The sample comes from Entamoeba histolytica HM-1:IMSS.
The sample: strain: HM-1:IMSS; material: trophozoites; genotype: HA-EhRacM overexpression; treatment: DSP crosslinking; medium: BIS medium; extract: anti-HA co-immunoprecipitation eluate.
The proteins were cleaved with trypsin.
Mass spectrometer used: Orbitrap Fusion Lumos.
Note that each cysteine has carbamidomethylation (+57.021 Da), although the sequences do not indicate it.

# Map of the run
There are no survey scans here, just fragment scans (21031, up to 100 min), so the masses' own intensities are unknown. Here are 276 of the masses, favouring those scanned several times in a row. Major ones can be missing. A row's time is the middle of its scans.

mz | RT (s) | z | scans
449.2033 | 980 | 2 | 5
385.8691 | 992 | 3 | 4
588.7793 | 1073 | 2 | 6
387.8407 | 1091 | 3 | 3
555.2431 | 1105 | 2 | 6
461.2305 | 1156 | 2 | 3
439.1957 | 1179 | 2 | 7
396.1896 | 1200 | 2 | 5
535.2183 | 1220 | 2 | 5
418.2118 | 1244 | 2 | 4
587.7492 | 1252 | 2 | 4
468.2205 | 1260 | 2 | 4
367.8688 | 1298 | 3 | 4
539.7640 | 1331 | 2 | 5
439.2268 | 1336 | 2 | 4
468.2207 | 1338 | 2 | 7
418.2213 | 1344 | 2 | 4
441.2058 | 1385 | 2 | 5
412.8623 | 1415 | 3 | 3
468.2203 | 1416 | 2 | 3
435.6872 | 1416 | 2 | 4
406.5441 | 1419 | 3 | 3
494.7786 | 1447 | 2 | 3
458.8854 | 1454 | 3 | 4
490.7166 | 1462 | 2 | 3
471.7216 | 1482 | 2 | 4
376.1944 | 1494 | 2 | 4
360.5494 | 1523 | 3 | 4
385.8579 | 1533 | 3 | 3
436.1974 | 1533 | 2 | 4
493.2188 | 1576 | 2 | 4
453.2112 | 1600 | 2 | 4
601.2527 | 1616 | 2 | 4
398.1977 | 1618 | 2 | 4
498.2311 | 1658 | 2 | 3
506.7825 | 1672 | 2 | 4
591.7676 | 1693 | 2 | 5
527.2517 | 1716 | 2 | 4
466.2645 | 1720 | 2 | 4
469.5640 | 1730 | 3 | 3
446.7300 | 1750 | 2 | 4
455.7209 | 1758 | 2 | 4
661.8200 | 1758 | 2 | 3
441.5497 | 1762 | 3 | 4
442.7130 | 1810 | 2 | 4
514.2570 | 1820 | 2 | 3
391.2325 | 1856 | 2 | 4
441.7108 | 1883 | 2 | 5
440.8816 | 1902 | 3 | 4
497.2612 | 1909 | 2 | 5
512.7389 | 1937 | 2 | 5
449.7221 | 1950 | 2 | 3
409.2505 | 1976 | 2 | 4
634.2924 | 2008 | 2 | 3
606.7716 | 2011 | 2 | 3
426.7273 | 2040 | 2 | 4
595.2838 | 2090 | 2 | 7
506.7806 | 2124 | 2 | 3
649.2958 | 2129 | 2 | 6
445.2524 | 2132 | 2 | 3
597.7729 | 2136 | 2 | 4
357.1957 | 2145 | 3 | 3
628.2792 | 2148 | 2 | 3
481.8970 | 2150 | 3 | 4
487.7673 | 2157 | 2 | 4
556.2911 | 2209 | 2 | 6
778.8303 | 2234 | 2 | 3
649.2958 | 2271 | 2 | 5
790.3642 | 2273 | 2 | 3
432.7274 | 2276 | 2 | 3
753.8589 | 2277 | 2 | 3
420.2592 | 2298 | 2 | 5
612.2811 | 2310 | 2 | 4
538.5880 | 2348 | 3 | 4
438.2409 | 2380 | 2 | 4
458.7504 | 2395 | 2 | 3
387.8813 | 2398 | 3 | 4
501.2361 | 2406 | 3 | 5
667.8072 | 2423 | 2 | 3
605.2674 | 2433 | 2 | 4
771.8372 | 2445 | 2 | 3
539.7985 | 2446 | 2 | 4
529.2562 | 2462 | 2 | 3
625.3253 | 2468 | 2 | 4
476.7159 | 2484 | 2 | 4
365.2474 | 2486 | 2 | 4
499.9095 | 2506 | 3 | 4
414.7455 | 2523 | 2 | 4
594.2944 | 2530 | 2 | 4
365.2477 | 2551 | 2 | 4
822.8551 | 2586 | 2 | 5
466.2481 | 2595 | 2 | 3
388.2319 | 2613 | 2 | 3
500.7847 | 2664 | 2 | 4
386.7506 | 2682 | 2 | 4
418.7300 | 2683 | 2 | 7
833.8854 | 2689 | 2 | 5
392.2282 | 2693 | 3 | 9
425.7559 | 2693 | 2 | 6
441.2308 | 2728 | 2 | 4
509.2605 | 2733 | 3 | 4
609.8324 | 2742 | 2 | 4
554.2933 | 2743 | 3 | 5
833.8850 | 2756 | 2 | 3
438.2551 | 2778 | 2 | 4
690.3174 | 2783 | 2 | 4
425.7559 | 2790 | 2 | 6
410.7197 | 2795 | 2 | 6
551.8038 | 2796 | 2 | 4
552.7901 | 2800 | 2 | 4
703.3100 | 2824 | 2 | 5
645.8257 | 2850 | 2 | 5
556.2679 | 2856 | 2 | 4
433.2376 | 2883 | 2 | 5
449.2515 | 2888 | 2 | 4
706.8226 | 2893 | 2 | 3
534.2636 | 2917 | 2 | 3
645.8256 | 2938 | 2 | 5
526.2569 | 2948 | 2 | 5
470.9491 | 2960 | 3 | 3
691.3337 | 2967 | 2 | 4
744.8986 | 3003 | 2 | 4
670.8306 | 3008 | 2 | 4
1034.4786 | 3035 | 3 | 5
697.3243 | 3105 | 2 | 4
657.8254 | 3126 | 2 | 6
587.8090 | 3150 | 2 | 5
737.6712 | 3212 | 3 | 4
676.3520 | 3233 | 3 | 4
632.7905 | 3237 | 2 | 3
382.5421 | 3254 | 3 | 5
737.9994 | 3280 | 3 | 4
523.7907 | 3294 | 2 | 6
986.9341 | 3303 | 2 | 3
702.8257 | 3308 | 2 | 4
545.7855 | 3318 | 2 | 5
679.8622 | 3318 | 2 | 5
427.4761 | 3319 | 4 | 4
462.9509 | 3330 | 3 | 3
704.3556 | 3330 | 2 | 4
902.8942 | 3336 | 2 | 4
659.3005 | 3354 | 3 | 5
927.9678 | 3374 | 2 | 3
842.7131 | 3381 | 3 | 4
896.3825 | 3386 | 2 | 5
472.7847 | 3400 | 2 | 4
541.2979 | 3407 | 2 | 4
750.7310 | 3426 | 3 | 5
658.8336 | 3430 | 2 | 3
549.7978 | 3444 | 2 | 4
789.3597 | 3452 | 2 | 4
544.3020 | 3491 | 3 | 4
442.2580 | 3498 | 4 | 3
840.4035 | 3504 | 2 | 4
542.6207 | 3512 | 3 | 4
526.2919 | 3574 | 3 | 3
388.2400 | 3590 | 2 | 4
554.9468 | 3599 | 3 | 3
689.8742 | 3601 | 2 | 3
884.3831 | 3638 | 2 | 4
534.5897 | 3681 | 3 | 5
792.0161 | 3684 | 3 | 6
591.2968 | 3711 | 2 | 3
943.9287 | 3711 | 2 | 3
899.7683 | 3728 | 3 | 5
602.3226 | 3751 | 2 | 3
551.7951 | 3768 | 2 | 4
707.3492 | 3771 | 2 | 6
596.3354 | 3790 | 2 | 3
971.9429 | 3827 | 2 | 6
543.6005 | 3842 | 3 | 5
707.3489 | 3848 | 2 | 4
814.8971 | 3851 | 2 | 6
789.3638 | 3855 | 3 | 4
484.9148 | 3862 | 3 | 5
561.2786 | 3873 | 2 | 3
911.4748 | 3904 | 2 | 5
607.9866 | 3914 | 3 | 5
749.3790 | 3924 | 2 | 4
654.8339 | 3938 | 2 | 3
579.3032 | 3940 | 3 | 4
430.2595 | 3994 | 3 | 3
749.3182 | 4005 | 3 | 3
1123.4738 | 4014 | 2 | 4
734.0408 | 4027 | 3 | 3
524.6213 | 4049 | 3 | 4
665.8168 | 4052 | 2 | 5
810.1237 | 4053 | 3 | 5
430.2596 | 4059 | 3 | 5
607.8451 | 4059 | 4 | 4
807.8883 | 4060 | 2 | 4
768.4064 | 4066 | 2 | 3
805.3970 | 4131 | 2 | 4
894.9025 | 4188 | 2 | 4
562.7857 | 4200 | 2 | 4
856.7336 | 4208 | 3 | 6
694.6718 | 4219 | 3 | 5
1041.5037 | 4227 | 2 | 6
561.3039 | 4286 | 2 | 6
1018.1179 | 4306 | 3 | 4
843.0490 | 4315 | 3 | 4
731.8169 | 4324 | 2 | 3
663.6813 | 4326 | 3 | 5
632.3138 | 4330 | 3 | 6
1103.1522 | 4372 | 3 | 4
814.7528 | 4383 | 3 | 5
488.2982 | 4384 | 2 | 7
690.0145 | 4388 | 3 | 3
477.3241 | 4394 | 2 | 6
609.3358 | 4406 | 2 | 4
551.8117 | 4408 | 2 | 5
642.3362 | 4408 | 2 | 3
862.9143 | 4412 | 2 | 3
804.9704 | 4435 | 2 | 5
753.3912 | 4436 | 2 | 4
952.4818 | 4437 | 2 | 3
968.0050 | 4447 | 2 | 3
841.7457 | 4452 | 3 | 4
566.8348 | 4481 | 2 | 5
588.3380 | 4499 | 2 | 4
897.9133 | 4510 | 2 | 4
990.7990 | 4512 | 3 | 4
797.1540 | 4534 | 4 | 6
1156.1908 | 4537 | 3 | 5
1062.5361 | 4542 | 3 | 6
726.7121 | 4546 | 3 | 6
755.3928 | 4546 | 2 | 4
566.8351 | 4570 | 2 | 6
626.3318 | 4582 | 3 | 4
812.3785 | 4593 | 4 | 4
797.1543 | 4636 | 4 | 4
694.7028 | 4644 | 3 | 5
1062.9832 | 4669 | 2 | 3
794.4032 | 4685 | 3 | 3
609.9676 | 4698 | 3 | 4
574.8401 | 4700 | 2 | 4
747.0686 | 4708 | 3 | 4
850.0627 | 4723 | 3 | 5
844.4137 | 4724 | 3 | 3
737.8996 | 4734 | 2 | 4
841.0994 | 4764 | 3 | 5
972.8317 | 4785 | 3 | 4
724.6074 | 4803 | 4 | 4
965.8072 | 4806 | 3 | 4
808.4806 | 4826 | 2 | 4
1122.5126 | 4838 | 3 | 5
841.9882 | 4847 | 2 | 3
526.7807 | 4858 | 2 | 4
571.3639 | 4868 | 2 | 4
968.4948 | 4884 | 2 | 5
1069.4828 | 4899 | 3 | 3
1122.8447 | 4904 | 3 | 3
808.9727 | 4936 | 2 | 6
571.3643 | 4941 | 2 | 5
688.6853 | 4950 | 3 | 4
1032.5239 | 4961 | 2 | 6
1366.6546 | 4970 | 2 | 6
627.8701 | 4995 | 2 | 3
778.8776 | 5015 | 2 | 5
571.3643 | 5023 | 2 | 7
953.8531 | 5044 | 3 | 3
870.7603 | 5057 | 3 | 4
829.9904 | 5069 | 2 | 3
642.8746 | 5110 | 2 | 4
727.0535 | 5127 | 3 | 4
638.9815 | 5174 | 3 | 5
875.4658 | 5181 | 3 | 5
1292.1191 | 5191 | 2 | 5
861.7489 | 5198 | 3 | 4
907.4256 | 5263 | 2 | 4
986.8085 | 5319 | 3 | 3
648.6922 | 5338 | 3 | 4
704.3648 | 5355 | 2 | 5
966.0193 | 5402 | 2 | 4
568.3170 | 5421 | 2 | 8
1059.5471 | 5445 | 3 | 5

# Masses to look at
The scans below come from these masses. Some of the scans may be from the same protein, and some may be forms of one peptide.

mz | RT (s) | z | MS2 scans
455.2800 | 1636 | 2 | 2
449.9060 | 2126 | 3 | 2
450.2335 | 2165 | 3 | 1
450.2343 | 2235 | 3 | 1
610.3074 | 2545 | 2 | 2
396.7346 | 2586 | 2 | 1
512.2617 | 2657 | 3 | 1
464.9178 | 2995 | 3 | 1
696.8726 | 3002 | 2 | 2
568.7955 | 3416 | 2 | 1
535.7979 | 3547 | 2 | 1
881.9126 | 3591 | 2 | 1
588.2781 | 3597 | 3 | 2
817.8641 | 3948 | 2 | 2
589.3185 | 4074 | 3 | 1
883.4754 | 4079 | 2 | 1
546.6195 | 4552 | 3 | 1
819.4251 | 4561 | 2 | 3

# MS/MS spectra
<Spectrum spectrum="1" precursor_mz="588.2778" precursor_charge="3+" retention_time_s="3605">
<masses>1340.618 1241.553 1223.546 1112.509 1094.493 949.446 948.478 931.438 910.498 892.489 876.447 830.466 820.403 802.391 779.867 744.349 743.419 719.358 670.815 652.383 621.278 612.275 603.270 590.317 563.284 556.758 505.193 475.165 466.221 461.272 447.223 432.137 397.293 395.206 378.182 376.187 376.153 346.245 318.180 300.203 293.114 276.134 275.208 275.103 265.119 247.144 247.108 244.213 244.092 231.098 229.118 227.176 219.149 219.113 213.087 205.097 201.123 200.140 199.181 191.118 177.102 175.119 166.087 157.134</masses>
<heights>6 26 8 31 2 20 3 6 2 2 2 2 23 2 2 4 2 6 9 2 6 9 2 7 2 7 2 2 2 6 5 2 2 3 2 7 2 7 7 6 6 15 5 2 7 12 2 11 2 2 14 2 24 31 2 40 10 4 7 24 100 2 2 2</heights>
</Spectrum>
Explained peaks: 177.102 -> a2, 205.097 -> b2, 219.113 -> int(FA), 1112.509 -> y9, 1241.553 -> y10, 219.149 -> int(FV-CO), 191.118 -> int(FA-CO), 820.403 -> y7, 949.446 -> y8, 276.134 -> b3, 229.118 -> int(VE), 247.144 -> int(FV), 201.123 -> int(VE-CO), 612.275 -> y10-H2O++, 670.815 -> y11++, 1223.546 -> y10-H2O, 376.187 -> int(FVE), 590.317 -> y5, 265.119 -> int(EY-CO), 556.758 -> y9++, 346.245 -> y3, 318.180 -> int(AFV), 719.358 -> y6, 621.278 -> y10++, 461.272 -> y4, 931.438 -> y8-H2O, 293.114 -> int(EY), 1340.618 -> y11, 275.208 -> y2, 447.223 -> int(AFVE), 200.140 -> int(AK), 744.349 -> y12++, 779.867 -> y13++, 231.098 -> int(ET), 466.221 -> y8-H2O++, 275.103 -> int(EY-H2O), 475.165 -> int(TEED), 213.087 -> int(ET-H2O), 1094.493 -> y9-H2O, 802.391 -> y7-H2O
Match: GFAFVEYETEEDAKK
Estimated confidence: 99%
From: Enhancer binding protein-2, putative (EHI_182670, C4LV48)

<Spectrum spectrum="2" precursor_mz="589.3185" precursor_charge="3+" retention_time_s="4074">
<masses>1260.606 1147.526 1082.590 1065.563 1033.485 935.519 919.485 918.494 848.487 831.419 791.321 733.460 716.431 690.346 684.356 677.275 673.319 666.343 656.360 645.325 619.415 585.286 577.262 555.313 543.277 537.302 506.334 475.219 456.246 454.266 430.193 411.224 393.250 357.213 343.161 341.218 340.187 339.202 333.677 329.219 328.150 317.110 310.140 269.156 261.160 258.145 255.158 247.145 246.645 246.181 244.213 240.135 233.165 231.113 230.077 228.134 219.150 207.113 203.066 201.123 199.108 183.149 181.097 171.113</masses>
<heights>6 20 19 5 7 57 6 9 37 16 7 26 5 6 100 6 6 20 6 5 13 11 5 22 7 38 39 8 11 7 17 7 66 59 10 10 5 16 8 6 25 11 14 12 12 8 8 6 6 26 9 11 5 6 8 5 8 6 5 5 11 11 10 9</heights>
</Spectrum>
Explained peaks: 684.356 -> b6, 393.250 -> y3, 357.213 -> b3, 935.519 -> y8, 506.334 -> y4, 537.302 -> b5-H2O, 848.487 -> y7, 246.181 -> y2, 733.460 -> y6, 328.150 -> int(PTE), 555.313 -> b5, 666.343 -> b6-H2O, 1147.526 -> b10, 1082.590 -> y9, 430.193 -> int(SDNL), 339.202 -> b3-H2O, 831.419 -> b7, 310.140 -> int(PTE-H2O), 619.415 -> y5, 269.156 -> b5-H2O++, 261.160 -> int(IF), 317.110 -> int(SDN), 240.135 -> b2-H2O, 456.246 -> int(DNLI), 199.108 -> int(PT), 343.161 -> int(DNL), 181.097 -> int(PT-H2O), 341.218 -> int(NLI), 918.494 -> y8-NH3, 171.113 -> int(PT-CO), 258.145 -> b2, 333.677 -> b6-H2O++, 230.077 -> int(DN), 475.219 -> int(PTEF), 219.150 -> int(FV-CO), 454.266 -> b4, 1033.485 -> b9, 329.219 -> a3, 247.145 -> int(FV), 1260.606 -> b11, 677.275 -> int(PTEFSD), 656.360 -> a6, 340.187 -> b3-NH3, 233.165 -> int(IF-CO), 228.134 -> int(NL), 203.066 -> int(SD), 716.431 -> y6-NH3, 1065.563 -> y9-NH3
Match: KEVPTEFSDNLIFVK
Estimated confidence: 99%
From: Enhancer binding protein-2, putative (EHI_182670, C4LV48)

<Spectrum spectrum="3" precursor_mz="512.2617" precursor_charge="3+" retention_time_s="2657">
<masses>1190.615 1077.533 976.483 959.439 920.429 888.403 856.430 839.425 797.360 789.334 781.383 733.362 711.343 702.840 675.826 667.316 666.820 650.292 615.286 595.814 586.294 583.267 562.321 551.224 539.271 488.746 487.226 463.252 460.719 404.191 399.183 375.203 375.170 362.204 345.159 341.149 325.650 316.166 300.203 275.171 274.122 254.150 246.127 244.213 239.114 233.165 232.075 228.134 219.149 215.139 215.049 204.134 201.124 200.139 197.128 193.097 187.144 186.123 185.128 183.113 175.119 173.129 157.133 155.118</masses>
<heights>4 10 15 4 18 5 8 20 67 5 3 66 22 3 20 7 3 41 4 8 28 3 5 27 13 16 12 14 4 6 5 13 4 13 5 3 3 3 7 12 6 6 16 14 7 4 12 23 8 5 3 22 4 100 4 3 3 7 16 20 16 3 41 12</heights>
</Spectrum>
Explained peaks: 157.133 -> a2, 204.134 -> y2, 711.343 -> y13++, 675.826 -> y12++, 839.425 -> y8, 488.746 -> y9++, 185.128 -> b2, 976.483 -> y9, 463.252 -> y5, 362.204 -> y4, 539.271 -> y10++, 275.171 -> y3, 1077.533 -> y10, 595.814 -> y11++, 186.123 -> y2-H2O, 667.316 -> y12-NH3++, 345.159 -> b3, 562.321 -> y6, 375.170 -> int(CLT), 1190.615 -> y11, 666.820 -> y12-H2O++
Match: LACLTHYNVTSAGK
Estimated confidence: 99%
From: 40S ribosomal protein S27a, putative (EHI_036530, C4M8F6)

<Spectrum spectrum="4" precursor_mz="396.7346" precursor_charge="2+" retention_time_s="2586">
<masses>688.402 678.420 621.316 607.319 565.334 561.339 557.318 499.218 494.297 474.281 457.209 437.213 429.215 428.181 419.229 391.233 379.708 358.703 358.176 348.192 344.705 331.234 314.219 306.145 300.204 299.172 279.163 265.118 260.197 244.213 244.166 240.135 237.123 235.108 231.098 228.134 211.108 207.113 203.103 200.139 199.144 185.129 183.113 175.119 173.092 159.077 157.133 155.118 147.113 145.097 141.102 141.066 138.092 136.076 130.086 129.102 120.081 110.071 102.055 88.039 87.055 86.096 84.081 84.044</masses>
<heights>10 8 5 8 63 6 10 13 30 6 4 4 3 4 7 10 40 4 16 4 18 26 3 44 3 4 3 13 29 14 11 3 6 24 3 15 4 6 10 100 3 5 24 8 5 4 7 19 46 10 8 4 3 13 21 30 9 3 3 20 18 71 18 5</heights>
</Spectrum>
Explained peaks: 200.139 -> a2, 86.096 -> immonium L/I, 565.334 -> y5, 147.113 -> y1, 306.145 -> int(AYA), 129.102 -> y1-H2O, 494.297 -> y4, 260.197 -> y2, 331.234 -> y3, 235.108 -> int(AY), 130.086 -> y1-NH3, 84.081 -> immonium K-NH3, 87.055 -> a1, 228.134 -> b2, 136.076 -> immonium Y, 678.420 -> y6, 157.133 -> int(LA-CO), 419.229 -> int(LAYA), 207.113 -> int(AY-CO), 185.129 -> int(LA), 211.108 -> b2-NH3, 348.192 -> int(LAY), 299.172 -> b3
Match: NLAYAIK
Estimated confidence: 99%
From: Enhancer binding protein-2, putative (EHI_182670, C4LV48)

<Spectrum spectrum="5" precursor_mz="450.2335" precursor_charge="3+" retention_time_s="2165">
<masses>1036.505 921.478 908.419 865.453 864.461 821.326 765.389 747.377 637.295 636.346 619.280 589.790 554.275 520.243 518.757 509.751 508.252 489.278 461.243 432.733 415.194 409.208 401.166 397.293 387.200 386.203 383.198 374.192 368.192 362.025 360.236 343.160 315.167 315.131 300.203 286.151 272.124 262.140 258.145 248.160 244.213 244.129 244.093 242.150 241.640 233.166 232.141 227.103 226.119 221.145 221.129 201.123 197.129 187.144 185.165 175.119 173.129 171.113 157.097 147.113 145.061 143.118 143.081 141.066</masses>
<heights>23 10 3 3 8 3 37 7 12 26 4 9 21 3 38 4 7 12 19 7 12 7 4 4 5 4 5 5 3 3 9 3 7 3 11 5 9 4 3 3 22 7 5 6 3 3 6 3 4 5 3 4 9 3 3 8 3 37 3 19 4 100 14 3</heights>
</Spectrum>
Explained peaks: 143.118 -> a2, 518.757 -> y9++, 171.113 -> b2, 765.389 -> y6, 636.346 -> y5, 1036.505 -> y9, 554.275 -> y10++, 461.243 -> y8++, 147.113 -> y1, 143.081 -> int(AA), 489.278 -> y4, 921.478 -> y8, 589.790 -> y11++, 360.236 -> y3, 272.124 -> int(N(+0.98)GV), 864.461 -> y7, 432.733 -> y7++, 747.377 -> y6-H2O, 242.150 -> b3, 374.192 -> y6-H2O++, 244.093 -> int(AN(+0.98)G), 383.198 -> y6++, 509.751 -> y9-H2O++, 401.166 -> int(N(+0.98)GVE), 157.097 -> int(GV), 343.160 -> int(AN(+0.98)GV), 315.131 -> int(AAN(+0.98)G)
Match: AVAAN(+0.98)GVEFEGRK
Estimated confidence: 99%
From: Enhancer binding protein-2, putative (EHI_182670, C4LV48)

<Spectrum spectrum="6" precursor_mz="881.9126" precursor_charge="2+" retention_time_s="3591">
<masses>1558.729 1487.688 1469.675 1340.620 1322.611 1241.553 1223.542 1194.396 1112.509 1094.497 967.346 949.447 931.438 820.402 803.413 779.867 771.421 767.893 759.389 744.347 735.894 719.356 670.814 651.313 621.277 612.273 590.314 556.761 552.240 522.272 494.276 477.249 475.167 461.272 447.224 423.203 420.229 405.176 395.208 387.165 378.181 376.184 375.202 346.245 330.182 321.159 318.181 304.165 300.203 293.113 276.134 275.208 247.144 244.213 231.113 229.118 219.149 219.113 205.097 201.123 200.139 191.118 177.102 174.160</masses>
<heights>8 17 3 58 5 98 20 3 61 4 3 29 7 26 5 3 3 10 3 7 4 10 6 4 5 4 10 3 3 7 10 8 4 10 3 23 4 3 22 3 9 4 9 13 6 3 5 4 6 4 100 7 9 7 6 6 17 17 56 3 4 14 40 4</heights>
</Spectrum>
The same neutral mass as scan 1, in a different charge state and at about the same time. Recurring here: scan 1's y9, y9++, y10, y10++, y11, y11++, y12++ and y13++.
Explained peaks: 276.134 -> b3, 1241.553 -> y10, 1112.509 -> y9, 1340.620 -> y11, 205.097 -> b2, 177.102 -> a2, 949.447 -> y8, 820.402 -> y7, 423.203 -> b4, 395.208 -> a4, 1223.542 -> y10-H2O, 219.149 -> int(FV-CO), 219.113 -> int(FA), 1487.688 -> y12, 191.118 -> int(FA-CO), 346.245 -> y3, 494.276 -> a5, 461.272 -> y4, 590.314 -> y5, 719.356 -> y6, 247.144 -> int(FV), 1558.729 -> y13, 275.208 -> y2, 744.347 -> y12++, 931.438 -> y8-H2O, 522.272 -> b5, 670.814 -> y11++, 229.118 -> int(VE), 318.181 -> int(AFV), 621.277 -> y10++, 1322.611 -> y11-H2O, 376.184 -> int(FVE), 475.167 -> int(TEED), 1094.497 -> y9-H2O, 200.139 -> int(AK), 293.113 -> int(EY), 651.313 -> b6, 612.273 -> y10-H2O++, 556.761 -> y9++, 779.867 -> y13++, 201.123 -> int(VE-CO), 447.224 -> int(AFVE), 1469.675 -> y12-H2O
Match: GFAFVEYETEEDAKK
Estimated confidence: 99%
From: Enhancer binding protein-2, putative (EHI_182670, C4LV48)

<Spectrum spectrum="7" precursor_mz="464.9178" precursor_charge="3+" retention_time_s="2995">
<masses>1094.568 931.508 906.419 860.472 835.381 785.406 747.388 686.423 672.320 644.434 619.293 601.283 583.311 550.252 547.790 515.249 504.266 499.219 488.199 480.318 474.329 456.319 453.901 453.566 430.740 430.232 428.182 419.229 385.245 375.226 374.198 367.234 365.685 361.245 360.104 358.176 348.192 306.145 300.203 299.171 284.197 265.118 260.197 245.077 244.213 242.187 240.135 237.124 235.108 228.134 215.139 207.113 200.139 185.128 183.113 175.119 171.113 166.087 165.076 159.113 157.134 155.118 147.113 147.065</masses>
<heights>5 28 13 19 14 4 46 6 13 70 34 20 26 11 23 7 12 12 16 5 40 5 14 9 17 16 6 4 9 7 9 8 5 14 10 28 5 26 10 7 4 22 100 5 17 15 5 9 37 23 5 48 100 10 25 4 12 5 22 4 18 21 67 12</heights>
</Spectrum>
Compared with scan 4, this peptide measures about 600.28 Da heavier. The peaks in common include scan 4's b2, b3, y1 and y2. Moved by the same mass: that scan's y3 to 931.508 (y8 here), y4 to 1094.568 (y9 here).
Explained peaks: 260.197 -> y2, 200.139 -> a2, 147.113 -> y1, 207.113 -> int(AY-CO), 747.388 -> y6, 235.108 -> int(AY), 619.293 -> y5, 931.508 -> y8, 583.311 -> y10++, 306.145 -> int(AYA), 547.790 -> y9++, 228.134 -> b2, 601.283 -> y5-H2O, 860.472 -> y7, 157.134 -> int(LA-CO), 430.740 -> y7++, 488.199 -> int(KDED), 242.187 -> y2-H2O, 504.266 -> y4, 360.104 -> int(DED), 185.128 -> int(LA), 374.198 -> y6++, 375.226 -> y3, 299.171 -> b3, 348.192 -> int(LAY), 245.077 -> int(DE), 365.685 -> y6-NH3++, 1094.568 -> y9, 419.229 -> int(LAYA)
Match: NLAYAIKDEDLK
Estimated confidence: 99%
From: Enhancer binding protein-2, putative (EHI_182670, C4LV48)

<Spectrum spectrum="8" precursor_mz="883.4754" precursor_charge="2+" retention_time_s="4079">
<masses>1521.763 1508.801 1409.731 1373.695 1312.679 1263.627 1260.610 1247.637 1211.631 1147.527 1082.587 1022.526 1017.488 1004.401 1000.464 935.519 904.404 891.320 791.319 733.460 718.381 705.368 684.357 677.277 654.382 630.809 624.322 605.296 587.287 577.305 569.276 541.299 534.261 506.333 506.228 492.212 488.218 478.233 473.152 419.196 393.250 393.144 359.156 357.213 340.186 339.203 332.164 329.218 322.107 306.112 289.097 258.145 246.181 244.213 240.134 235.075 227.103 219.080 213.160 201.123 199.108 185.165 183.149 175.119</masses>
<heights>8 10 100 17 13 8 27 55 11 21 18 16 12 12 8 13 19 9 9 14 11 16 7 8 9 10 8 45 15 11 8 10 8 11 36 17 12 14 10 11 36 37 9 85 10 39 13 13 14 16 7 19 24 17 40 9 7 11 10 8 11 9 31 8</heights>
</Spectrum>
The same neutral mass as scan 2, in a different charge state and at about the same time. Shared peaks include that scan's b10, b11, y2, y3, y4, y6, y8 and y9.
Explained peaks: 1409.731 -> y12, 357.213 -> b3, 240.134 -> b2-H2O, 339.203 -> b3-H2O, 393.250 -> y3, 1260.610 -> b11, 246.181 -> y2, 1147.527 -> b10, 258.145 -> b2, 1082.587 -> y9, 1373.695 -> b12, 705.368 -> y12++, 733.460 -> y6, 329.218 -> a3, 935.519 -> y8, 1312.679 -> y11, 506.333 -> y4, 199.108 -> int(PT), 1211.631 -> y10, 1508.801 -> y13, 630.809 -> b11++, 340.186 -> b3-NH3, 677.277 -> int(PTEFSD), 684.357 -> b6
Match: KEVPTEFSDNLIFVK
Estimated confidence: 99%
From: Enhancer binding protein-2, putative (EHI_182670, C4LV48)

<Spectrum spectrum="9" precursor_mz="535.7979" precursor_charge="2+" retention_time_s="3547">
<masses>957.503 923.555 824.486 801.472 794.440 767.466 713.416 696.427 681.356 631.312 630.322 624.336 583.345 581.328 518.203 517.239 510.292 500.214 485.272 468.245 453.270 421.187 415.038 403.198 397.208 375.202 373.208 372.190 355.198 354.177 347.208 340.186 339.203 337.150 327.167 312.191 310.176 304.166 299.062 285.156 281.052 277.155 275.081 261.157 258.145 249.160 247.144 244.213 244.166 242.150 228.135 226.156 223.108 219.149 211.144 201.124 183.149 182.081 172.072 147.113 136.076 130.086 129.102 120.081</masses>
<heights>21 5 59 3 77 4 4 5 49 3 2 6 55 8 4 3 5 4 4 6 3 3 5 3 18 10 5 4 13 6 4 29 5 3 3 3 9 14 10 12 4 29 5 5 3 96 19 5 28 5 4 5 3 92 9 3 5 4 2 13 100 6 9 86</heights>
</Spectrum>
Explained peaks: 136.076 -> immonium Y, 249.160 -> a2, 794.440 -> y7, 681.356 -> y6, 277.155 -> b2, 957.503 -> y8, 397.208 -> y3, 147.113 -> y1, 285.156 -> int(IGN), 129.102 -> y1-H2O, 310.176 -> y2, 130.086 -> y1-NH3, 624.336 -> y5, 510.292 -> y4, 228.135 -> int(NL), 372.190 -> int(GNLS), 201.124 -> int(LS), 172.072 -> int(GN)
Match: LYIGNLSYK
Estimated confidence: 99%
From: Enhancer binding protein-2, putative (EHI_182670, C4LV48)
Looks chimeric with: FVGAIPIEPK (2+), giving 244.166 -> y2, 247.144 -> b2, 304.166 -> b3, 373.208 -> y3, 375.202 -> b4, 583.345 -> y5, 696.427 -> y6, 767.466 -> y7, 824.486 -> y8, 923.555 -> y9

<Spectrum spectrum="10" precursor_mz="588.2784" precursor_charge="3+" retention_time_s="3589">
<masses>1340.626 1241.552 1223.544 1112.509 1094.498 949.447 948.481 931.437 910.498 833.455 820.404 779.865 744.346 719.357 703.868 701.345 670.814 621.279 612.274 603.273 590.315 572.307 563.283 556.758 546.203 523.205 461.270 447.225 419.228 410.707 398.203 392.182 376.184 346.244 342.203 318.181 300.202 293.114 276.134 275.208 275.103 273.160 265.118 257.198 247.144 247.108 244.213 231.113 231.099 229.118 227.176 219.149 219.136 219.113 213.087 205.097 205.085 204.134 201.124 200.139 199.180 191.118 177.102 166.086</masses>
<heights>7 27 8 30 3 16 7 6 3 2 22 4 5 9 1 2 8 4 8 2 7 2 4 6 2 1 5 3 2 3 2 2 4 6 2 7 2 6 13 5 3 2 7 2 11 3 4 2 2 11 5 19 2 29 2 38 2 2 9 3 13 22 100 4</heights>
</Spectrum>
Same precursor as scan 1 and at about the same time. Shared peaks include scan 1's y9, y9++, y10, y10++, y11, y11++, y12++ and y13++.
Explained peaks: 177.102 -> a2, 205.097 -> b2, 1112.509 -> y9, 219.113 -> int(FA), 1241.552 -> y10, 820.404 -> y7, 191.118 -> int(FA-CO), 219.149 -> int(FV-CO), 949.447 -> y8, 276.134 -> b3, 247.144 -> int(FV), 229.118 -> int(VE), 719.357 -> y6, 201.124 -> int(VE-CO), 670.814 -> y11++, 1223.544 -> y10-H2O, 612.274 -> y10-H2O++, 590.315 -> y5, 318.181 -> int(AFV), 1340.626 -> y11, 265.118 -> int(EY-CO), 293.114 -> int(EY), 556.758 -> y9++, 346.244 -> y3, 931.437 -> y8-H2O, 461.270 -> y4, 275.208 -> y2, 744.346 -> y12++, 376.184 -> int(FVE), 621.279 -> y10++, 779.865 -> y13++, 200.139 -> int(AK), 1094.498 -> y9-H2O, 447.225 -> int(AFVE), 410.707 -> y7++, 275.103 -> int(EY-H2O), 392.182 -> int(VEY), 213.087 -> int(ET-H2O), 572.307 -> y5-H2O, 701.345 -> y6-H2O, 231.099 -> int(ET), 257.198 -> y2-H2O, 523.205 -> int(EYET)
Match: GFAFVEYETEEDAKK
Estimated confidence: 99%
From: Enhancer binding protein-2, putative (EHI_182670, C4LV48)

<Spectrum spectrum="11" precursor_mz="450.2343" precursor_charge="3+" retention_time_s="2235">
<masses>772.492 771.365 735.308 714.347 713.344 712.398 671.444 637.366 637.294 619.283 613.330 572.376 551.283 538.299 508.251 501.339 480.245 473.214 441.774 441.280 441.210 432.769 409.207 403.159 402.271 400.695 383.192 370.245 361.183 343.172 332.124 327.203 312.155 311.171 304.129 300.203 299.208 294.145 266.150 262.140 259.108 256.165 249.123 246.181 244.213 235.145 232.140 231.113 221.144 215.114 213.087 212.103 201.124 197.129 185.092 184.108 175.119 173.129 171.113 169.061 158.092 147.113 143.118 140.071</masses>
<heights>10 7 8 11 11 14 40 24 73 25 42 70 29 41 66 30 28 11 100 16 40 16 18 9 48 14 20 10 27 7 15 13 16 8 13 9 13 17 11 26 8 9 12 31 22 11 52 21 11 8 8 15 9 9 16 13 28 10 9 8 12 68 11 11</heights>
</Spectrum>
Explained peaks: 637.294 -> y5, 508.251 -> y4, 232.140 -> y2, 613.330 -> b7, 538.299 -> b6-H2O, 175.119 -> y1, 361.183 -> y3, 619.283 -> y5-H2O, 441.280 -> b5, 712.398 -> b8, 299.208 -> b3, 158.092 -> y1-NH3, 221.144 -> b5++, 370.245 -> b4, 215.114 -> y2-NH3, 343.172 -> y3-H2O
Match: KAVAAN(+0.98)GVEFEGR
Estimated confidence: 95%
From: Enhancer binding protein-2, putative (EHI_182670, C4LV48)

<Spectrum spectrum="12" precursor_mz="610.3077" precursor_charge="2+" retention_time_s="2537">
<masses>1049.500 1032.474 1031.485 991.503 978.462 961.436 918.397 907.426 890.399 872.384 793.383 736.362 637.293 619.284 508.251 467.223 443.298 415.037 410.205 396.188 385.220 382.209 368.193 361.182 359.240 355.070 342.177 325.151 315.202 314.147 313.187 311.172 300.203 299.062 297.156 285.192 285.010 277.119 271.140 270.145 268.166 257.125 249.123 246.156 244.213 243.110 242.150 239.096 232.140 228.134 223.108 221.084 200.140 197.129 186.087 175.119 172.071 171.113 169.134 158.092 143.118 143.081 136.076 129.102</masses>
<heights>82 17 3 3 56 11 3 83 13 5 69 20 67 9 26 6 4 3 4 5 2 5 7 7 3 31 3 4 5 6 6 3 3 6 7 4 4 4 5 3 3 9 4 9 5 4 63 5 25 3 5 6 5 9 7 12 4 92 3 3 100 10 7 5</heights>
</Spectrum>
Relative to scan 5, the neutral mass is about 129.08 Da lighter. Recurring here: that scan's b2 and b3. Moved by the same mass: scan 5's y9 to 907.426 (y8 here).
Explained peaks: 143.118 -> a2, 171.113 -> b2, 907.426 -> y8, 1049.500 -> y10, 793.383 -> y7, 637.293 -> y5, 242.150 -> b3, 978.462 -> y9, 508.251 -> y4, 232.140 -> y2, 736.362 -> y6, 1032.474 -> y10-NH3, 890.399 -> y8-NH3, 175.119 -> y1, 961.436 -> y9-NH3, 143.081 -> int(AA), 257.125 -> int(AAN), 619.284 -> y5-H2O, 361.182 -> y3, 186.087 -> int(AN), 314.147 -> int(AANG), 313.187 -> b4, 467.223 -> b6-NH3, 271.140 -> int(NGV), 172.071 -> int(NG), 410.205 -> b5-NH3, 243.110 -> int(ANG), 285.192 -> a4, 277.119 -> int(EF), 249.123 -> int(EF-CO), 158.092 -> y1-NH3, 342.177 -> int(ANGV), 1031.485 -> y10-H2O
Match: AVAANGVEFEGR
Estimated confidence: 99%
From: Enhancer binding protein-2, putative (EHI_182670, C4LV48)

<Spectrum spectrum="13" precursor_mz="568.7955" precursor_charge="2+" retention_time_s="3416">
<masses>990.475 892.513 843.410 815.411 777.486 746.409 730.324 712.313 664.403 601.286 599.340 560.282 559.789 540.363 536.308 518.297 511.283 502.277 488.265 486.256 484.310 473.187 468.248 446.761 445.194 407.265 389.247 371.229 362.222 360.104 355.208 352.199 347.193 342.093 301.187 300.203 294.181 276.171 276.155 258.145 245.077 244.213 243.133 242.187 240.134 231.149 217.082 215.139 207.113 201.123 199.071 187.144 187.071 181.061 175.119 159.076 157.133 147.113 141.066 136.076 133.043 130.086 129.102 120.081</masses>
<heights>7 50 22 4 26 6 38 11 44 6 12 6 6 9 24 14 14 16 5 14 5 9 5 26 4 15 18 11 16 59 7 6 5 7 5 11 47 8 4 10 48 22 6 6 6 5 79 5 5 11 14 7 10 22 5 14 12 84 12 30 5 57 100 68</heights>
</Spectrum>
Explained peaks: 129.102 -> y1-H2O, 147.113 -> y1, 217.082 -> a2, 120.081 -> immonium F, 360.104 -> b3, 130.086 -> y1-NH3, 892.513 -> y7, 245.077 -> b2, 294.181 -> y2, 664.403 -> y5, 730.324 -> b6, 777.486 -> y6, 446.761 -> y7++, 536.308 -> y4, 843.410 -> b7, 389.247 -> y6++, 502.277 -> y8-H2O++, 407.265 -> y3, 511.283 -> y8++, 518.297 -> y4-H2O, 486.256 -> int(EDLK), 712.313 -> b6-H2O, 371.229 -> int(LKE), 258.145 -> int(KE), 473.187 -> b4, 276.171 -> y2-H2O, 342.093 -> b3-H2O, 990.475 -> b8, 240.134 -> int(KE-H2O), 243.133 -> int(EI), 601.286 -> b5, 242.187 -> int(LK), 560.282 -> precursor-NH3++, 559.789 -> precursor-H2O++, 215.139 -> int(EI-CO), 484.310 -> int(LKEI), 445.194 -> a4, 815.411 -> a7
Match: DEDLKEIFK
Estimated confidence: 99%
From: Enhancer binding protein-2, putative (EHI_182670, C4LV48)

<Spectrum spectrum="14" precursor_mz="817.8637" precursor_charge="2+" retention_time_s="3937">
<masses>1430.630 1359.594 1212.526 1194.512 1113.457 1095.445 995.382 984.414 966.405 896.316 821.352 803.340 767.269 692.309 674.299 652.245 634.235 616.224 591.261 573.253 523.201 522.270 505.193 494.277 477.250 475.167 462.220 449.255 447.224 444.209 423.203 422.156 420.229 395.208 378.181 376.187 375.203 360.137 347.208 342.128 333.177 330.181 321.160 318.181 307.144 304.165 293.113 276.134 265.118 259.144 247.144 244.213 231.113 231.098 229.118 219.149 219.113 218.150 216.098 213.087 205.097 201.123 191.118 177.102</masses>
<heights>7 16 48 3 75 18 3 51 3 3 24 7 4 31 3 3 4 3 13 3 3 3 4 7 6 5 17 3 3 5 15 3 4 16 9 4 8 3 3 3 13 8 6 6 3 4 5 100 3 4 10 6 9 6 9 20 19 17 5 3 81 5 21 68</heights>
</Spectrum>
Relative to scan 6, this peptide measures about 128.10 Da lighter. Shared peaks include scan 6's b2, b3, b4 and b5. Moved by the same mass: scan 6's y3 to 218.150 (y2 here), y4 to 333.177 (y3 here), y5 to 462.220 (y4 here), y6 to 591.261 (y5 here), y7 to 692.309 (y6 here).
Explained peaks: 276.134 -> b3, 205.097 -> b2, 1113.457 -> y9, 177.102 -> a2, 984.414 -> y8, 1212.526 -> y10, 692.309 -> y6, 821.352 -> y7, 191.118 -> int(FA-CO), 219.149 -> int(FV-CO), 219.113 -> int(FA), 1095.445 -> y9-H2O, 218.150 -> y2, 462.220 -> y4, 395.208 -> a4, 1359.594 -> y11, 423.203 -> b4, 591.261 -> y5, 333.177 -> y3, 247.144 -> int(FV), 229.118 -> int(VE), 494.277 -> a5, 803.340 -> y7-H2O, 1430.630 -> y12, 318.181 -> int(AFV), 231.098 -> int(ET), 293.113 -> int(EY), 475.167 -> int(TEED), 444.209 -> y4-H2O, 201.123 -> y2-NH3, 376.187 -> int(FVE), 523.201 -> int(EYET), 966.405 -> y8-H2O, 360.137 -> int(ETE), 265.118 -> int(EY-CO), 522.270 -> b5, 213.087 -> int(ET-H2O), 1194.512 -> y10-H2O, 573.253 -> y5-H2O, 422.156 -> int(EYE), 342.128 -> int(ETE-H2O), 447.224 -> int(AFVE), 674.299 -> y6-H2O
Match: GFAFVEYETEEDAK
Estimated confidence: 99%
From: Enhancer binding protein-2, putative (EHI_182670, C4LV48)

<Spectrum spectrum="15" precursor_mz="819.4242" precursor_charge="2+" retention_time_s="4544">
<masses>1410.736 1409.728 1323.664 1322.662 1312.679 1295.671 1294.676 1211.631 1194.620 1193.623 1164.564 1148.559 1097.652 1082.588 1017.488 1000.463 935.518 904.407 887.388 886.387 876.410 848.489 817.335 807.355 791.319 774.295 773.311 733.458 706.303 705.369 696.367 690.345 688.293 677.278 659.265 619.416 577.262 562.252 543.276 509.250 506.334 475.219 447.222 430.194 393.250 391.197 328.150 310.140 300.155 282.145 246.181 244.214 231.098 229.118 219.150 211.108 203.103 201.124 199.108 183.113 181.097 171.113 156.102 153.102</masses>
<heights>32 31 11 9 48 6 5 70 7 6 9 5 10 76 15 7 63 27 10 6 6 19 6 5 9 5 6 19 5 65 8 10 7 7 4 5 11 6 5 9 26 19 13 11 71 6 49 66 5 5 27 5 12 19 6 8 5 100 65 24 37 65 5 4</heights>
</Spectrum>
Compared with scan 2, this peptide measures about 128.10 Da lighter. The peaks in common include scan 2's y2, y3, y4, y5, y6, y7, y8 and y9. Shifted by that mass: scan 2's b3 to 229.118 (b2 here).
Explained peaks: 201.124 -> a2, 1082.588 -> y9, 393.250 -> y3, 1211.631 -> y10, 310.140 -> int(PTE-H2O), 171.113 -> int(PT-CO), 199.108 -> int(PT), 705.369 -> y12++, 935.518 -> y8, 328.150 -> int(PTE), 1312.679 -> y11, 181.097 -> int(PT-H2O), 1410.736 -> y12 M+1, 1409.728 -> y12, 246.181 -> y2, 506.334 -> y4, 475.219 -> int(PTEF), 848.489 -> y7, 733.458 -> y6, 229.118 -> b2, 231.098 -> int(TE), 430.194 -> int(SDNL), 211.108 -> b2-H2O, 696.367 -> y12-H2O++, 1194.620 -> y10-H2O M+1, 677.278 -> int(PTEFSD), 1295.671 -> y11-H2O M+1, 1193.623 -> y10-H2O, 562.252 -> int(PTEFS), 1294.676 -> y11-H2O, 203.103 -> int(TE-CO), 619.416 -> y5
Match: EVPTEFSDNLIFVK
Estimated confidence: 99%
From: Enhancer binding protein-2, putative (EHI_182670, C4LV48)

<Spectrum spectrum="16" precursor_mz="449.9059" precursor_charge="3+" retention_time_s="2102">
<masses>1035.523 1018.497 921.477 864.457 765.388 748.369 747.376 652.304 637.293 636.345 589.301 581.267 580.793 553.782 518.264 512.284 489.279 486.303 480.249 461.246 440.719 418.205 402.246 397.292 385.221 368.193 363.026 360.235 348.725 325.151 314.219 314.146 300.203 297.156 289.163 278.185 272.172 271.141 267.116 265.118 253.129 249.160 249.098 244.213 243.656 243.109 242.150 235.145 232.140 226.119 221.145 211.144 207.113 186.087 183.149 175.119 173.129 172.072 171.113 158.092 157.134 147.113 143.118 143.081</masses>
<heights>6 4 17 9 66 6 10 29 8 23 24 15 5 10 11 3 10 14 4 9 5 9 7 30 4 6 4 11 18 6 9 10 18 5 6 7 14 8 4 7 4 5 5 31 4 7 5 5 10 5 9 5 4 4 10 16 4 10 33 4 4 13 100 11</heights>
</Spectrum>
Relative to scan 5, this peptide measures about 0.98 Da lighter. Recurring here: that scan's y1, y3, y4, y5, y6, y7, y8 and y8++. Moved by the same mass, divided by the ion's charge: scan 5's y9 to 1035.523, y9++ to 518.264, y10++ to 553.782, y11++ to 589.301.
Explained peaks: 143.118 -> a2, 765.388 -> y6, 171.113 -> b2, 589.301 -> y11++, 636.345 -> y5, 921.477 -> y8, 147.113 -> y1, 360.235 -> y3, 518.264 -> y9++, 143.081 -> int(AA), 489.279 -> y4, 553.782 -> y10++, 314.146 -> int(AANG), 172.072 -> int(NG), 747.376 -> y6-H2O, 461.246 -> y8++, 864.457 -> y7, 271.141 -> int(NGV), 243.109 -> int(ANG), 1035.523 -> y9, 748.369 -> y6-NH3, 580.793 -> y11-NH3++, 242.150 -> b3, 186.087 -> int(AN), 158.092 -> int(AN-CO), 1018.497 -> y9-NH3
Match: AVAANGVEFEGRK
Estimated confidence: 99%
From: Enhancer binding protein-2, putative (EHI_182670, C4LV48)

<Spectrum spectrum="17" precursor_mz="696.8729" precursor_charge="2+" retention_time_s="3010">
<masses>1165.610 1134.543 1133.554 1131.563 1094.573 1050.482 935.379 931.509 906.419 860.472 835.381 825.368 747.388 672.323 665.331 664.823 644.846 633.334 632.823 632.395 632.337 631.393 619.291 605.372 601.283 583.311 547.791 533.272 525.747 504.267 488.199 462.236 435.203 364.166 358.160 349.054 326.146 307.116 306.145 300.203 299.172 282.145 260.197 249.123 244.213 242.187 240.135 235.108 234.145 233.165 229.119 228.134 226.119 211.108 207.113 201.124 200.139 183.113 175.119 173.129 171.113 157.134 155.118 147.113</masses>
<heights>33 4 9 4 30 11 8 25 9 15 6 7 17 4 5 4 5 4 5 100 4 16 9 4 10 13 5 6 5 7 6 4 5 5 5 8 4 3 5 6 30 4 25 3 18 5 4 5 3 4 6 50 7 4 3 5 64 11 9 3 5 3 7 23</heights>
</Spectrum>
Same neutral mass as scan 7, in a different charge state and at about the same time. Shared peaks include scan 7's y4, y5, y6, y7, y8, y9, y9++ and y10++.
Explained peaks: 200.139 -> a2, 228.134 -> b2, 1165.610 -> y10, 299.172 -> b3, 1094.573 -> y9, 260.197 -> y2, 931.509 -> y8, 147.113 -> y1, 747.388 -> y6, 860.472 -> y7, 583.311 -> y10++, 601.283 -> y5-H2O, 619.291 -> y5, 1133.554 -> b10, 504.267 -> y4, 533.272 -> b5, 488.199 -> int(KDED), 229.119 -> int(DL), 358.160 -> int(EDL), 547.791 -> y9++, 242.187 -> y2-H2O, 306.145 -> int(AYA), 235.108 -> int(AY), 201.124 -> int(DL-CO), 282.145 -> b3-NH3, 462.236 -> b4, 211.108 -> b2-NH3, 207.113 -> int(AY-CO)
Match: NLAYAIKDEDLK
Estimated confidence: 99%
From: Enhancer binding protein-2, putative (EHI_182670, C4LV48)

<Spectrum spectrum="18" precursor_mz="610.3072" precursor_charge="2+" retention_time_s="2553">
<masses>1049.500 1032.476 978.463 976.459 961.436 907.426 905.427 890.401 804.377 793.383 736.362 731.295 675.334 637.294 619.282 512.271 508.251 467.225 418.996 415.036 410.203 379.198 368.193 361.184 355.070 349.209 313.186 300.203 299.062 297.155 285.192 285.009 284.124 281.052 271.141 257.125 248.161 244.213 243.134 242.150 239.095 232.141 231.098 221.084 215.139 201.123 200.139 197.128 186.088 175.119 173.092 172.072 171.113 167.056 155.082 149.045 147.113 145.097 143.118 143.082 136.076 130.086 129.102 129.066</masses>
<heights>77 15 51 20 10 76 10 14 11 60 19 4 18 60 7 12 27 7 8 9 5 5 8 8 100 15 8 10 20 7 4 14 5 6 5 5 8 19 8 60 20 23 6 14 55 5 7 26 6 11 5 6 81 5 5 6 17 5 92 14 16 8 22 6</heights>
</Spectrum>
Same precursor as scan 12 and at about the same time. Recurring here: that scan's y3, y4, y5, y6, y7, y8, y9 and y10.
Explained peaks: 143.118 -> a2, 171.113 -> b2, 1049.500 -> y10, 907.426 -> y8, 637.294 -> y5, 793.383 -> y7, 242.150 -> b3, 978.463 -> y9, 508.251 -> y4, 232.141 -> y2, 736.362 -> y6, 1032.476 -> y10-NH3, 890.401 -> y8-NH3, 143.082 -> int(AA), 175.119 -> y1, 961.436 -> y9-NH3, 361.184 -> y3, 313.186 -> b4, 467.225 -> b6-NH3, 619.282 -> y5-H2O, 186.088 -> int(AN), 172.072 -> int(NG), 257.125 -> int(AAN), 271.141 -> int(NGV), 410.203 -> b5-NH3, 285.192 -> a4
Match: AVAANGVEFEGR
Estimated confidence: 99%
From: Enhancer binding protein-2, putative (EHI_182670, C4LV48)

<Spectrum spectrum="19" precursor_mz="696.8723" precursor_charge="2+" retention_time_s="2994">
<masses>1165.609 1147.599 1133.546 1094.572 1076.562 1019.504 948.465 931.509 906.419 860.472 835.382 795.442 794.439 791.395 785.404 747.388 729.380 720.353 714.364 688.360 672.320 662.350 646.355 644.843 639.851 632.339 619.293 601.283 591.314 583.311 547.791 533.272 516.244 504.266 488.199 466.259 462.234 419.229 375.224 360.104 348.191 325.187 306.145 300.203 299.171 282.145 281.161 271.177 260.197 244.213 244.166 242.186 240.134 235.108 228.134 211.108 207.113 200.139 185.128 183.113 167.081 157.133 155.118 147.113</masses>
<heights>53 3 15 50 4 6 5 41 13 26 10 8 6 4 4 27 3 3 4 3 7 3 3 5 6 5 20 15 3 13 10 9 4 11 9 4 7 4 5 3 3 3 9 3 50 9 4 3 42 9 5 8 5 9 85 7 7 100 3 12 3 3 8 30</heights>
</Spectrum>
The same precursor as scan 17 and at about the same time. Recurring here: scan 17's y5, y6, y7, y8, y9, y9++, y10 and y10++.
Explained peaks: 200.139 -> a2, 228.134 -> b2, 1165.609 -> y10, 299.171 -> b3, 1094.572 -> y9, 260.197 -> y2, 931.509 -> y8, 147.113 -> y1, 747.388 -> y6, 860.472 -> y7, 619.293 -> y5, 1133.546 -> b10, 601.283 -> y5-H2O, 583.311 -> y10++, 504.266 -> y4, 547.791 -> y9++, 306.145 -> int(AYA), 533.272 -> b5, 488.199 -> int(KDED), 235.108 -> int(AY), 282.145 -> b3-NH3, 242.186 -> y2-H2O, 462.234 -> b4, 207.113 -> int(AY-CO), 211.108 -> b2-NH3, 639.851 -> y11++, 375.224 -> y3, 516.244 -> b5-NH3, 281.161 -> b3-H2O, 466.259 -> y8++, 1076.562 -> y9-H2O, 419.229 -> int(LAYA), 729.380 -> y6-H2O, 688.360 -> precursor-NH3++, 157.133 -> int(LA-CO), 348.191 -> int(LAY), 1147.599 -> y10-H2O, 360.104 -> int(DED), 271.177 -> a3, 646.355 -> b6, 185.128 -> int(LA)
Match: NLAYAIKDEDLK
Estimated confidence: 99%
From: Enhancer binding protein-2, putative (EHI_182670, C4LV48)

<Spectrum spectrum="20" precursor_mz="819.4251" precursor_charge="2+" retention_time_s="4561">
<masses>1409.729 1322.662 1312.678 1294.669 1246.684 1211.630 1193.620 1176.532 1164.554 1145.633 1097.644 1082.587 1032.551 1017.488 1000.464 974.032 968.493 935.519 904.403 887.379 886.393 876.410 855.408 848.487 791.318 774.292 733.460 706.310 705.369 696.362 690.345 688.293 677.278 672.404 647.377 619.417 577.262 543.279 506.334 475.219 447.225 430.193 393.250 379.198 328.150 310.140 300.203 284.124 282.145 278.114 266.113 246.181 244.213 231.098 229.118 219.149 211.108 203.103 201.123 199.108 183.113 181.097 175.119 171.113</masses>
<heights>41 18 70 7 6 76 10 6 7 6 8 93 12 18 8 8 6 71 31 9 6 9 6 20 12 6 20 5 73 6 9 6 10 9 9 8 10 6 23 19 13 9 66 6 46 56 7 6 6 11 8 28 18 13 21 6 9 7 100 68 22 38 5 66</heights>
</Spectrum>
The same precursor as scan 15 and at about the same time. The peaks in common include scan 15's y6, y7, y8, y9, y10, y11, y12 and y12++.
Explained peaks: 201.123 -> a2, 1082.587 -> y9, 1211.630 -> y10, 705.369 -> y12++, 935.519 -> y8, 1312.678 -> y11, 199.108 -> int(PT), 171.113 -> int(PT-CO), 393.250 -> y3, 310.140 -> int(PTE-H2O), 328.150 -> int(PTE), 1409.729 -> y12, 181.097 -> int(PT-H2O), 246.181 -> y2, 506.334 -> y4, 229.118 -> b2, 848.487 -> y7, 733.460 -> y6, 475.219 -> int(PTEF), 231.098 -> int(TE), 677.278 -> int(PTEFSD), 1193.620 -> y10-H2O, 887.379 -> b8-H2O, 430.193 -> int(SDNL), 211.108 -> b2-H2O, 619.417 -> y5, 1294.669 -> y11-H2O, 203.103 -> int(TE-CO), 696.362 -> y12-H2O++
Match: EVPTEFSDNLIFVK
Estimated confidence: 99%
From: Enhancer binding protein-2, putative (EHI_182670, C4LV48)

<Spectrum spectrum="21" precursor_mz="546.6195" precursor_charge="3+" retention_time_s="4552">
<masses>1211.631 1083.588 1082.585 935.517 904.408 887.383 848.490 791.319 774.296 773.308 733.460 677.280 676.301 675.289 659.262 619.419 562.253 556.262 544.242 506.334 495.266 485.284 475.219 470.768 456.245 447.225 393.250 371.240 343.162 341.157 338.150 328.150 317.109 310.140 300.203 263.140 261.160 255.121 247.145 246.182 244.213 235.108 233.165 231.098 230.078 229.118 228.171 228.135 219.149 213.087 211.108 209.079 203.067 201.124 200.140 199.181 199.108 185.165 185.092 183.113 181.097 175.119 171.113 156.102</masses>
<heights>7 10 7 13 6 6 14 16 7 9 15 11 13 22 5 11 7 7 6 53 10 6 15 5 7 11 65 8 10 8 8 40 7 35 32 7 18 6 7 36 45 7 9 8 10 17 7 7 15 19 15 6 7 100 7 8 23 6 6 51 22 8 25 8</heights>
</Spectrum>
Same neutral mass as scan 20, in a different charge state and at about the same time. Shared peaks include scan 20's y3, y4, y5, y6, y7, y8, y9 and y10.
Explained peaks: 201.124 -> a2, 393.250 -> y3, 506.334 -> y4, 328.150 -> int(PTE), 246.182 -> y2, 310.140 -> int(PTE-H2O), 229.118 -> b2, 475.219 -> int(PTEF), 733.460 -> y6, 211.108 -> b2-H2O, 848.490 -> y7, 935.517 -> y8, 677.280 -> int(PTEFSD), 619.419 -> y5, 1083.588 -> y9 M+1, 343.162 -> int(DNL), 1082.585 -> y9, 228.171 -> y2-H2O, 556.262 -> b5, 456.245 -> int(DNLI), 1211.631 -> y10, 562.253 -> int(PTEFS), 317.109 -> int(SDN), 887.383 -> b8-H2O
Match: EVPTEFSDNLIFVK
Estimated confidence: 99%
From: Enhancer binding protein-2, putative (EHI_182670, C4LV48)

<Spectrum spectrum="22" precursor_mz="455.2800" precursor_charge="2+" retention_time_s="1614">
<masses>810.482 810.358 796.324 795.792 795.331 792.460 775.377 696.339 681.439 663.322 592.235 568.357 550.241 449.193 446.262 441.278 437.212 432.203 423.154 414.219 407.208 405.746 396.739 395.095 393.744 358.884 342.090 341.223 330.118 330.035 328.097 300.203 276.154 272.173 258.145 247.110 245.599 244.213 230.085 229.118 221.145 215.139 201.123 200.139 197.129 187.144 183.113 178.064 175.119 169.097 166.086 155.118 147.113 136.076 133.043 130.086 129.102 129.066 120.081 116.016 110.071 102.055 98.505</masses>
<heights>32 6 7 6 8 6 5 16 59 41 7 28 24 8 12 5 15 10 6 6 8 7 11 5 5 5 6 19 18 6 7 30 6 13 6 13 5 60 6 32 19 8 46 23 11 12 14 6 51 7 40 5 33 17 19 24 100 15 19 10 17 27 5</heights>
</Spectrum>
Explained peaks: 129.102 -> y1-H2O, 681.439 -> y6, 201.123 -> a2, 147.113 -> y1, 810.482 -> y7, 229.118 -> b2, 568.357 -> y5, 102.055 -> immonium E, 130.086 -> y1-NH3, 341.223 -> y3, 396.739 -> y7-H2O++, 405.746 -> y7++
Match: VEIARPPK
Estimated confidence: 98%
From: Enhancer binding protein-2, putative (EHI_182670, C4LV48)

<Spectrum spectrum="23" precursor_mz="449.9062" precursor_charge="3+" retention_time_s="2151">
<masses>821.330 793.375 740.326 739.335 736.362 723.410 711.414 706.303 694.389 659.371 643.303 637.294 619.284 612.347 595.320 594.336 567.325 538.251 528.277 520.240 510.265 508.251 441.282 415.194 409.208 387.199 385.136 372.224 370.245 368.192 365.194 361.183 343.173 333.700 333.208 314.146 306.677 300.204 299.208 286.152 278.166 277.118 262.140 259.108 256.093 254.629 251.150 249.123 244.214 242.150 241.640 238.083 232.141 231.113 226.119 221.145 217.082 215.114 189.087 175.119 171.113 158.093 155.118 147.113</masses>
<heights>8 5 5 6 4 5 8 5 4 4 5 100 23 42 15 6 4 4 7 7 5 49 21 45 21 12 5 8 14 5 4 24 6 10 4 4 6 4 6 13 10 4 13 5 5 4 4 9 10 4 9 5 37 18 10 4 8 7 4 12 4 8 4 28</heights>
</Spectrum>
Relative to scan 11, the neutral mass is about 0.98 Da lighter. The peaks in common include scan 11's b4, b5, b5++, y1, y2, y3, y4 and y5. Moved by the same mass: that scan's b7 to 612.347, b8 to 711.414.
Explained peaks: 637.294 -> y5, 508.251 -> y4, 612.347 -> b7, 232.141 -> y2, 361.183 -> y3, 619.284 -> y5-H2O, 441.282 -> b5, 595.320 -> b7-NH3, 370.245 -> b4, 175.119 -> y1, 278.166 -> b6++, 249.123 -> int(EF-CO), 158.093 -> y1-NH3, 711.414 -> b8, 215.114 -> y2-NH3, 594.336 -> b7-H2O, 306.677 -> b7++, 343.173 -> y3-H2O, 299.208 -> b3, 259.108 -> int(EF-H2O), 277.118 -> int(EF), 254.629 -> y4++, 242.150 -> int(AVA), 171.113 -> int(AV), 221.145 -> b5++, 314.146 -> int(AANG), 736.362 -> y6, 694.389 -> b8-NH3
Match: KAVAANGVEFEGR
Estimated confidence: 99%
From: Enhancer binding protein-2, putative (EHI_182670, C4LV48)

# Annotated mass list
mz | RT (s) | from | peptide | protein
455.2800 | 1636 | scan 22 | VEIARPPK | Enhancer binding protein-2, putative (C4LV48)
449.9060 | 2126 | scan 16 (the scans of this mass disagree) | AVAANGVEFEGRK | Enhancer binding protein-2, putative (C4LV48)
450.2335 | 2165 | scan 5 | AVAAN(+0.98)GVEFEGRK | Enhancer binding protein-2, putative (C4LV48)
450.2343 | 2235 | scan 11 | KAVAAN(+0.98)GVEFEGR | Enhancer binding protein-2, putative (C4LV48)
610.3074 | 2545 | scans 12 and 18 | AVAANGVEFEGR | Enhancer binding protein-2, putative (C4LV48)
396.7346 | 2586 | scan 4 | NLAYAIK | Enhancer binding protein-2, putative (C4LV48)
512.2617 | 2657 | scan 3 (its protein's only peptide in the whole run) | LACLTHYNVTSAGK | 40S ribosomal protein S27a, putative (C4M8F6) (rests on one peptide)
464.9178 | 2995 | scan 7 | NLAYAIKDEDLK | Enhancer binding protein-2, putative (C4LV48)
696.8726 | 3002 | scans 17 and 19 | NLAYAIKDEDLK | Enhancer binding protein-2, putative (C4LV48)
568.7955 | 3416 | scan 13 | DEDLKEIFK | Enhancer binding protein-2, putative (C4LV48)
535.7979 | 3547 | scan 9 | LYIGNLSYK | Enhancer binding protein-2, putative (C4LV48)
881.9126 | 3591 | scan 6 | GFAFVEYETEEDAKK | Enhancer binding protein-2, putative (C4LV48)
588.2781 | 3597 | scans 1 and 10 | GFAFVEYETEEDAKK | Enhancer binding protein-2, putative (C4LV48)
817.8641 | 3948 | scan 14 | GFAFVEYETEEDAK | Enhancer binding protein-2, putative (C4LV48)
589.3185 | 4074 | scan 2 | KEVPTEFSDNLIFVK | Enhancer binding protein-2, putative (C4LV48)
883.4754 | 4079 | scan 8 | KEVPTEFSDNLIFVK | Enhancer binding protein-2, putative (C4LV48)
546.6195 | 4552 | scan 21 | EVPTEFSDNLIFVK | Enhancer binding protein-2, putative (C4LV48)
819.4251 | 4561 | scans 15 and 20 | EVPTEFSDNLIFVK | Enhancer binding protein-2, putative (C4LV48)

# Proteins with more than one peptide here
- Scans 1, 2, 4, 5, 6, 7, 8, 9, 10, 11, 12, 13, 14, 15, 16, 17, 18, 19, 20, 21, 22 and 23: 12 peptides of Enhancer binding protein-2, putative (EHI_182670, C4LV48). These scans cover residues 4-12, 42-69, 72-79 and 128-158 of its 229 residues.